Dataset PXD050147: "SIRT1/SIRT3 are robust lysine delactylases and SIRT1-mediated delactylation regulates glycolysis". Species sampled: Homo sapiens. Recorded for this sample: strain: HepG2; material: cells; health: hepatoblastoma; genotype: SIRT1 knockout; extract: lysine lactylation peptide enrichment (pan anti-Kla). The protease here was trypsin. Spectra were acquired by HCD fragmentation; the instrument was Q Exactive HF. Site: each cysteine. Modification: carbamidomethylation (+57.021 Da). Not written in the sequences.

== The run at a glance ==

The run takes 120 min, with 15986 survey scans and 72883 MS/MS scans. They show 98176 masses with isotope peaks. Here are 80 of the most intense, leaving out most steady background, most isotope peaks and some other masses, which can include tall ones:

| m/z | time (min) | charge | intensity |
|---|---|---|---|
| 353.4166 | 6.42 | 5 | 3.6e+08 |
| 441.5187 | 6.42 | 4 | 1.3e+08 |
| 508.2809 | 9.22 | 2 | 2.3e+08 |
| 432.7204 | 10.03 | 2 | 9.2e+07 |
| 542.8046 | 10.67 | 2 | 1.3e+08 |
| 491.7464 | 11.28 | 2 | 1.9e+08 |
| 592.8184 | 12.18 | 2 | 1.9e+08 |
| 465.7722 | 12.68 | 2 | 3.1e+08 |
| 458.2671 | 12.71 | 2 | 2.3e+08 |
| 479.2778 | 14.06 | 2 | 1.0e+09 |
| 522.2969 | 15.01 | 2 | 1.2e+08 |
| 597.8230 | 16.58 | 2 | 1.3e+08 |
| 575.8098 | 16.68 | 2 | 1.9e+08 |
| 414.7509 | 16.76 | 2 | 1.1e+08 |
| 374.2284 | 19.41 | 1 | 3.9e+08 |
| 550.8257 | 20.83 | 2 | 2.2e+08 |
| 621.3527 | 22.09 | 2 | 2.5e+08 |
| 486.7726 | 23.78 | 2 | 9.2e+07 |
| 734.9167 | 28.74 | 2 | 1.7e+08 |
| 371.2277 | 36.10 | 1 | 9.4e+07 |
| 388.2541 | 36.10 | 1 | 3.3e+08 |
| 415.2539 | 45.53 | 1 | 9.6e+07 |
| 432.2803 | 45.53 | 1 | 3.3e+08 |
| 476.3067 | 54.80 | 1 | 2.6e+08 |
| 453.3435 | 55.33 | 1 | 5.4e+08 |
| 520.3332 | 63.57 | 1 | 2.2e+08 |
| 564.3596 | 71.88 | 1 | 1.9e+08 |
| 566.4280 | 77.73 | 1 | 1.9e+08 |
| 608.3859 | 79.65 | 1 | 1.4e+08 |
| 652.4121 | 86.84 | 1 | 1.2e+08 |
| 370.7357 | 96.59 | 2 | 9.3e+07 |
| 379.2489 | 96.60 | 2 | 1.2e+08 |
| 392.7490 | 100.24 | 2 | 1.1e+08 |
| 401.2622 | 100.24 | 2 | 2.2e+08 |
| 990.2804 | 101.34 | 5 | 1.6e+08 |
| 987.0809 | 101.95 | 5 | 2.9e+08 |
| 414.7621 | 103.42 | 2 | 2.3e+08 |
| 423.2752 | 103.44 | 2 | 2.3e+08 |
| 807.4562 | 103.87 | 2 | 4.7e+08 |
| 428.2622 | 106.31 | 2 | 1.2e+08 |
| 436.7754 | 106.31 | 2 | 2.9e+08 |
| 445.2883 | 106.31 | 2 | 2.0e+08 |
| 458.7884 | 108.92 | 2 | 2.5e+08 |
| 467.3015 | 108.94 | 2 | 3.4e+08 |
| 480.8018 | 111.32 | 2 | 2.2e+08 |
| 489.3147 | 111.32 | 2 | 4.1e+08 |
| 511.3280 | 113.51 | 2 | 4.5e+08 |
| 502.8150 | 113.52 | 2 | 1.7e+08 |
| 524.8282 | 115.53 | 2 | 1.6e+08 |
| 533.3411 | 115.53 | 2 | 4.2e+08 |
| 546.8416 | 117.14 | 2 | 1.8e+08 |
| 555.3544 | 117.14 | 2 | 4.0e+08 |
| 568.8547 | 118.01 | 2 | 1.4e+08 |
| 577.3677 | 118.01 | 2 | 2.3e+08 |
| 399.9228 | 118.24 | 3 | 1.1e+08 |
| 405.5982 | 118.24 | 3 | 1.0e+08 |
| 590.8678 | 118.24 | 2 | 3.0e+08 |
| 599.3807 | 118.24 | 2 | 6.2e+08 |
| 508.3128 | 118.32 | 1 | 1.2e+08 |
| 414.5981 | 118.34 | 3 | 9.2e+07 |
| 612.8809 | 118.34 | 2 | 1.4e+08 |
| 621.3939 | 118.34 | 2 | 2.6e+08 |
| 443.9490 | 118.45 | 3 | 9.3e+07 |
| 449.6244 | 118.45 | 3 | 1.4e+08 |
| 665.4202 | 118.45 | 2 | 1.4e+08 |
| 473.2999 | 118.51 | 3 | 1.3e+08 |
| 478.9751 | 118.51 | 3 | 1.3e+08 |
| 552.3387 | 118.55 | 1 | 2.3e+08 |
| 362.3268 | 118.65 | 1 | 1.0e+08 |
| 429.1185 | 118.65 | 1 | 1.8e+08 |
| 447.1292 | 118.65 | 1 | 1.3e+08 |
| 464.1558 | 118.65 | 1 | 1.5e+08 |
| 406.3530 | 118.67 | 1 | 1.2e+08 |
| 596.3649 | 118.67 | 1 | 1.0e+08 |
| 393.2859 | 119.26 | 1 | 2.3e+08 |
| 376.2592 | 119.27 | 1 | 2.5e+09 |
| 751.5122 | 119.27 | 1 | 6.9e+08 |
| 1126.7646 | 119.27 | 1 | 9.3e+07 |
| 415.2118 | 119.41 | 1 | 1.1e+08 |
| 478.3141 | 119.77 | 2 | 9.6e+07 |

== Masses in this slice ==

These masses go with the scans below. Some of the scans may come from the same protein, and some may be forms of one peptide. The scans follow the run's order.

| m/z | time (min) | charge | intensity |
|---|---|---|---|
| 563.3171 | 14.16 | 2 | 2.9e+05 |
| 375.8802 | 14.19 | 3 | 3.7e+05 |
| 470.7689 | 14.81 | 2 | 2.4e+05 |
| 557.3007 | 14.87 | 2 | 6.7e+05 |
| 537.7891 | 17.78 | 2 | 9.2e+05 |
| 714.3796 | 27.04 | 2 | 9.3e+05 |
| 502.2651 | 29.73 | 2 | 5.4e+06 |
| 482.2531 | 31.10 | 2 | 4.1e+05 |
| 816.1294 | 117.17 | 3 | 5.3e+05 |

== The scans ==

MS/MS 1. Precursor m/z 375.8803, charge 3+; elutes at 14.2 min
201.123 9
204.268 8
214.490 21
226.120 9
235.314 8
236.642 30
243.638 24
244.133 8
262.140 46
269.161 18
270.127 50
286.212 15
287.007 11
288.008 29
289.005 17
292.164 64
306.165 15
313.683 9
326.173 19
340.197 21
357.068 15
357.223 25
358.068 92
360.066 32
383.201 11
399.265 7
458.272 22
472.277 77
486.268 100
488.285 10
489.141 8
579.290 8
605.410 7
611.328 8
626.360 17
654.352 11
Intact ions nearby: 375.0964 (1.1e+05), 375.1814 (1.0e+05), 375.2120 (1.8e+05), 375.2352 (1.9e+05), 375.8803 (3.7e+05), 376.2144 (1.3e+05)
Assignments: 262.140 [y2 +DK], 472.277 [y4 +PL], 236.642 [y4 2+], 357.223 [b2 +K(+72.02)R], 486.268 [b3 +E], 243.638 [b3 2+], 292.164 [b4 2+ +P], 654.352 [b5 +A], 244.133 [y2-H2O], 340.197 [b2-NH3], 458.272 [a3], 626.360 [a5], 326.173 [int. PLD], 383.201 [int. REP]
Suggested sequence: K(+72.02)REPAPLDK
ID confidence: probable, 90%
From: Genetic suppressor element 1 (GSE1, Q14687)

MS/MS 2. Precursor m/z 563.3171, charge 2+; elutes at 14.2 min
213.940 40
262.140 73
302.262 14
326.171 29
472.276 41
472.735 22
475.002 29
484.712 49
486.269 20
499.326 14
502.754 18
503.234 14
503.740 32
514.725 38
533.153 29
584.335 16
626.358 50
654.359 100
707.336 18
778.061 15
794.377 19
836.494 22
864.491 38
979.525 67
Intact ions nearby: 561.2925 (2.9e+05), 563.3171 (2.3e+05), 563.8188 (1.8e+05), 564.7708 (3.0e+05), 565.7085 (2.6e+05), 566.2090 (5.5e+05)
The same neutral mass as scan 1, in a different charge state and at about the same time. The peaks in common include scan 1's b3, b5, y2 and y4.
Assignments: 262.140 [y2 +DK], 472.276 [y4 +PL], 486.269 [b3 +K(+72.02)RE], 654.359 [b5 +PA], 864.491 [b7 +PL], 979.525 [b8 +D], 326.171 [int. PLD]
Suggested sequence: K(+72.02)REPAPLDK
ID confidence: probable, 90%
From: Genetic suppressor element 1 (GSE1, Q14687)

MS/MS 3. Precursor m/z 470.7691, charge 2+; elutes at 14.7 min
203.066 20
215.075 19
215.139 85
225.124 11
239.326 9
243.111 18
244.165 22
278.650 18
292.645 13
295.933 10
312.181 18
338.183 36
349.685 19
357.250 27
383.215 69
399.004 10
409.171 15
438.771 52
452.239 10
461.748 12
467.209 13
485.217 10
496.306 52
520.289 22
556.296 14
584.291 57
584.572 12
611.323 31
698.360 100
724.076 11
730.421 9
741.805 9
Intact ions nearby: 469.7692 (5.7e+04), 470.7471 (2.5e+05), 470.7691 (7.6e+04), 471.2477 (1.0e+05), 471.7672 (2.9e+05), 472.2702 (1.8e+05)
Assignments: 357.250 [y3 +PIK], 338.183 [b2 +HK(+72.02)], 485.217 [b3 +M(+15.99)], 584.291 [b4 +V], 292.645 [b4 2+], 467.209 [b3-H2O], 520.289 [b4-CH4SO], 730.421 [b6-CH4SO], 556.296 [a4], 438.771 [p-CH4SO 2+]
Suggested sequence: HK(+72.02)M(+15.99)VPIK
ID confidence: favoured, 70%
From: Zinc finger protein Pegasus (IKZF5, Q9H5V7), if the peptide is right

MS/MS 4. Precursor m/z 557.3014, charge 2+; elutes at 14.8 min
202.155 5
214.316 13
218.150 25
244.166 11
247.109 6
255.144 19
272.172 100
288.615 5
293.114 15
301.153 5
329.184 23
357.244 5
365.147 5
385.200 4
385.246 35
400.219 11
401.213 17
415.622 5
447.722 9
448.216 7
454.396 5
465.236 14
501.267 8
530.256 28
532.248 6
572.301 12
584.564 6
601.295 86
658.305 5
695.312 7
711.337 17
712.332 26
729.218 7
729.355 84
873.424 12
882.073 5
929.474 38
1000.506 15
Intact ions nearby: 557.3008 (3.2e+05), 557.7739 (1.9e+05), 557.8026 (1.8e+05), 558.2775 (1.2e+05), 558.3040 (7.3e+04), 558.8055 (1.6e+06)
Assignments: 272.172 [y2 +PR], 401.213 [y3 +E], 530.256 [y4 +E], 601.295 [y5 +A], 301.153 [y5 2+], 729.355 [y6 +Q], 929.474 [y7 +K(+72.02)], 465.236 [y7 2+], 1000.506 [y8 +A], 385.246 [b3 +LAK(+72.02)], 255.144 [y2-NH3], 711.337 [y6-H2O], 712.332 [y6-NH3], 357.244 [a3], 329.184 [int. K(+72.02)Q], 400.219 [int. AK(+72.02)Q]
Suggested sequence: LAK(+72.02)QAEEPR
ID confidence: probable, 90%
From: Genetic suppressor element 1 (GSE1, Q14687)

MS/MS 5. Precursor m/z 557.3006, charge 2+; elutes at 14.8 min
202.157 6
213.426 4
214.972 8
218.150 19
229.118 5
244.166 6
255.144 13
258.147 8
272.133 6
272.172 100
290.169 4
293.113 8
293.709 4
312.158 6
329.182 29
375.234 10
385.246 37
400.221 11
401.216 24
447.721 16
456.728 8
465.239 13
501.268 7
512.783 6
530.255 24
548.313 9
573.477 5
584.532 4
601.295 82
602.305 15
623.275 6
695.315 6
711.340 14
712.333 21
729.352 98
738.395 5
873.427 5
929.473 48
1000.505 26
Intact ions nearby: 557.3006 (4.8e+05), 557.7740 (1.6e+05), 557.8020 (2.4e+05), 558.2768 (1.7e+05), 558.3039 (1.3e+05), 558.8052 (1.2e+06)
Same precursor as scan 4 and at about the same time. The peaks in common include that scan's y2, y3, y4, y5, y6, y7, y7 2+ and y8.
Assignments: 272.172 [y2 +PR], 401.216 [y3 +E], 530.255 [y4 +E], 601.295 [y5 +A], 729.352 [y6 +Q], 929.473 [y7 +K(+72.02)], 465.239 [y7 2+], 1000.505 [y8 +A], 385.246 [b3 +LAK(+72.02)], 255.144 [y2-NH3], 711.340 [y6-H2O], 712.333 [y6-NH3], 456.728 [y7-NH3 2+], 329.182 [int. K(+72.02)Q], 400.221 [int. AK(+72.02)Q]
Suggested sequence: LAK(+72.02)QAEEPR
ID confidence: probable, 90%
From: Genetic suppressor element 1 (GSE1, Q14687)

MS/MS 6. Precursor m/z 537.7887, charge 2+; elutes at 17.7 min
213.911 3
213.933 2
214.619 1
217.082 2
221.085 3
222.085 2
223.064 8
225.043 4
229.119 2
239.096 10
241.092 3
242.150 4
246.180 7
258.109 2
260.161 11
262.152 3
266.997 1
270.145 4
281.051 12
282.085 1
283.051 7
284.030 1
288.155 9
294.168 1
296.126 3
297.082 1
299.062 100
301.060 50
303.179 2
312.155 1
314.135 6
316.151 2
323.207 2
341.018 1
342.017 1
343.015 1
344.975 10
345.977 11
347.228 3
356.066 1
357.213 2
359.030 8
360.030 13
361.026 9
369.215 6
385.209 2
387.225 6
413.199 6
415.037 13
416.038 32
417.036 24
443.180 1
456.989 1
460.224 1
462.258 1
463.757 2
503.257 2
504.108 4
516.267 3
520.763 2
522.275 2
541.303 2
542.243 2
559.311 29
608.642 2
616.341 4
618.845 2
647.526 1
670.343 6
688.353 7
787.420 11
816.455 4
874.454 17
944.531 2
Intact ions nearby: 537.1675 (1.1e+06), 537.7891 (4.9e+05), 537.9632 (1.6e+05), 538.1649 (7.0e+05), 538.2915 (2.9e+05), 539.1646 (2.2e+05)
Assignments: 246.180 [y2 +VK], 462.258 [y4 +SE], 559.311 [y5 +P], 688.353 [y6 +E], 787.420 [y7 +V], 874.454 [y8 +S], 288.155 [b2 +K(+72.02)S], 387.225 [b3 +V], 516.267 [b4 +E], 357.213 [y3-H2O], 541.303 [y5-H2O], 670.343 [y6-H2O], 385.209 [y7-H2O 2+], 270.145 [b2-H2O], 369.215 [b3-H2O], 260.161 [a2], 296.126 [int. EPS-H2O], 314.135 [int. EPS], 316.151 [int. SVE], 443.180 [int. EPSE]
Suggested sequence: K(+72.02)SVEPSEVK
ID confidence: probable, 90%
From: Serine/Arginine-related protein 53 (RSRC1, Q96IZ7)

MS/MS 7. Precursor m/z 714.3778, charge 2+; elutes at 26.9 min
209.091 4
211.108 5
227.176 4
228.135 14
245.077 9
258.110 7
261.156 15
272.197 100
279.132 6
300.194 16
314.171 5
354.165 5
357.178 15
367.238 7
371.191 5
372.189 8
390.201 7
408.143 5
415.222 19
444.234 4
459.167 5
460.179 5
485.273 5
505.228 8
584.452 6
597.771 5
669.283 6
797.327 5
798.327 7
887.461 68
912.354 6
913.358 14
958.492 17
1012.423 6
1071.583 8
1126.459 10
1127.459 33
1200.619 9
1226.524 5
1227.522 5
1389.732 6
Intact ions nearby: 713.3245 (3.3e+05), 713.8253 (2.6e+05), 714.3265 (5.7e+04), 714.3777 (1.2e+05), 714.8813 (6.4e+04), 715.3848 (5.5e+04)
Assignments: 887.461 [y8], 444.234 [y8 2+], 958.492 [y9 +A], 1071.583 [y10 +L], 1200.619 [y11 +E], 228.135 [b2 +VQ], 357.178 [b3 +E], 211.108 [b2-NH3], 314.171 [int. ELA], 371.191 [int. QEL]
Suggested sequence: VQELAPASGEK(+72.02)AR
ID confidence: outside chance, 35%
From: Genetic suppressor element 1 (GSE1, Q14687), if the peptide is right

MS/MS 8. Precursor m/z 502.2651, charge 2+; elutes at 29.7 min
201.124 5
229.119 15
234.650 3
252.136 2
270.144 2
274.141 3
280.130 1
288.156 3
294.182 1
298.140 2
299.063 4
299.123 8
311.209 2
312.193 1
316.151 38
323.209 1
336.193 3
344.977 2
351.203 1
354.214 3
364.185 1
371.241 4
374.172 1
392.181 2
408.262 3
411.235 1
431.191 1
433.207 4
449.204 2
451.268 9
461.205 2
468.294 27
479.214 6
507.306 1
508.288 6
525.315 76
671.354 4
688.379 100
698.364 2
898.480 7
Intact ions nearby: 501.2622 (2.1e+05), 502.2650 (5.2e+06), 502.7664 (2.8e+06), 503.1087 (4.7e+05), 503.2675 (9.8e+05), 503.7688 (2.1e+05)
Assignments: 371.241 [y3 +PVR], 468.294 [y4 +P], 234.650 [y4 2+], 525.315 [y5 +G], 688.379 [y6 +Y], 316.151 [b2 +DK(+72.02)], 479.214 [b3 +Y], 354.214 [y3-NH3], 451.268 [y4-NH3], 508.288 [y5-NH3], 671.354 [y6-NH3], 298.140 [b2-H2O], 299.123 [b2-NH3], 461.205 [b3-H2O], 288.156 [a2], 252.136 [int. GPP], 294.182 [int. PPV], 336.193 [int. K(+72.02)Y-CO], 351.203 [int. GPPV], 364.185 [int. K(+72.02)Y]
Suggested sequence: DK(+72.02)YGPPVR
ID confidence: favoured, 75%
From: Serine/arginine-rich splicing factor 6 (SRSF6, Q13247), if the peptide is right

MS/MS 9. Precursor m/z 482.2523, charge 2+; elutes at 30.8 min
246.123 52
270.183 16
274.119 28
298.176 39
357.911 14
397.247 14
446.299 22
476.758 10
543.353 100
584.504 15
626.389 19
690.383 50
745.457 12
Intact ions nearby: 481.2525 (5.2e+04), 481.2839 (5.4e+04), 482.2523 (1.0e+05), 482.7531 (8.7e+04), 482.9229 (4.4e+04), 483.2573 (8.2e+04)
Assignments: 446.299 [y3 +K(+72.02)VK], 543.353 [y4 +P], 690.383 [y5 +M(+15.99)], 274.119 [b2 +SW], 626.389 [y5-CH4SO], 246.123 [a2], 270.183 [int. PK(+72.02)-CO], 298.176 [int. PK(+72.02)], 397.247 [int. PK(+72.02)V]
Suggested sequence: SWM(+15.99)PK(+72.02)VK
ID confidence: probable, 85%
Close rivals: SWM(+15.99)PKVK(+72.02) (outside chance, 5%)
From: Nucleus accumbens-associated protein 1 (NACC1, Q96RE7)

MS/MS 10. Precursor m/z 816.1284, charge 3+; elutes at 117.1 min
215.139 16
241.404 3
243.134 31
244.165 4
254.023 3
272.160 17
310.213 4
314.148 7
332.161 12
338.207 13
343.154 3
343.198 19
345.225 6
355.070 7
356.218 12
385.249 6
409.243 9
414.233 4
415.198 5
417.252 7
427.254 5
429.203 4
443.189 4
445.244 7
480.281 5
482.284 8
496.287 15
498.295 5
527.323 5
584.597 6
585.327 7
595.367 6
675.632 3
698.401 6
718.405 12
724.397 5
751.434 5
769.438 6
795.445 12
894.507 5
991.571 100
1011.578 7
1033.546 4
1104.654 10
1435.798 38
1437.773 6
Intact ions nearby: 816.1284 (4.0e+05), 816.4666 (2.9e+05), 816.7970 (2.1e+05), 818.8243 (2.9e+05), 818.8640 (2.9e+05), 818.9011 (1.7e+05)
Assignments: 345.225 [y3 +GLR], 482.284 [y4 +H], 595.367 [y5 +L], 724.397 [y6 +E], 795.445 [y7 +A], 894.507 [y8 +V], 991.571 [y9 +P], 496.287 [y9 2+], 1104.654 [y10 +L], 1435.798 [y13 +PSF], 718.405 [y13 2+], 243.134 [b2 +EL], 356.218 [b3 +L], 427.254 [b4 +A], 498.295 [b5 +A], 698.401 [b6 +K(+72.02)], 769.438 [b7 +A], 1011.578 [b9 +LE], 338.207 [b3-H2O], 409.243 [b4-H2O], 480.281 [b5-H2O], 751.434 [b7-H2O], 1437.773 [b13-H2O], 215.139 [a2], 244.165 [int. AK(+72.02)-CO], 272.160 [int. AK(+72.02)], 310.213 [int. LPV], 314.148 [int. PSF-H2O], 332.161 [int. PSF], 343.198 [int. AAK(+72.02)], 414.233 [int. AAK(+72.02)A], 445.244 [int. PSFL]
Suggested sequence: ELLAAK(+72.02)ALEPSFLPVAELHGLR
ID confidence: probable, 90%
From: Genetic suppressor element 1 (GSE1, Q14687)

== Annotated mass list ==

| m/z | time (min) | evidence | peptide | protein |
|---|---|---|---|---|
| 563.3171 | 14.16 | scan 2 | K(+72.02)REPAPLDK | GSE1 |
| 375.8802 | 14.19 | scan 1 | K(+72.02)REPAPLDK | GSE1 |
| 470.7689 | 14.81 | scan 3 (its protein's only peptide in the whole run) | HK(+72.02)M(+15.99)VPIK (uncertain) | IKZF5, if the peptide is right (rests on one peptide) |
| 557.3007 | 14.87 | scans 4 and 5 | LAK(+72.02)QAEEPR | GSE1 |
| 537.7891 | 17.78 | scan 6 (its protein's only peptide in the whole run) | K(+72.02)SVEPSEVK | RSRC1 (rests on one peptide) |
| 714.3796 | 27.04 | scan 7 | VQELAPASGEK(+72.02)AR (only a guess) | GSE1, if the peptide is right |
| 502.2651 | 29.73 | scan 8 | DK(+72.02)YGPPVR (uncertain) | SRSF6, if the peptide is right |
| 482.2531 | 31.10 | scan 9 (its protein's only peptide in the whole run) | SWM(+15.99)PK(+72.02)VK (site uncertain) | NACC1 (rests on one peptide) |
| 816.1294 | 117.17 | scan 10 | ELLAAK(+72.02)ALEPSFLPVAELHGLR | GSE1 |

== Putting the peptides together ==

- Scans 1, 2, 4, 5 and 10: 3 peptides of Genetic suppressor element 1 (GSE1, Q14687). These scans cover residues 67-75, 397-418 and 640-648 of its 1217 residues. Scan 7 may belong here too.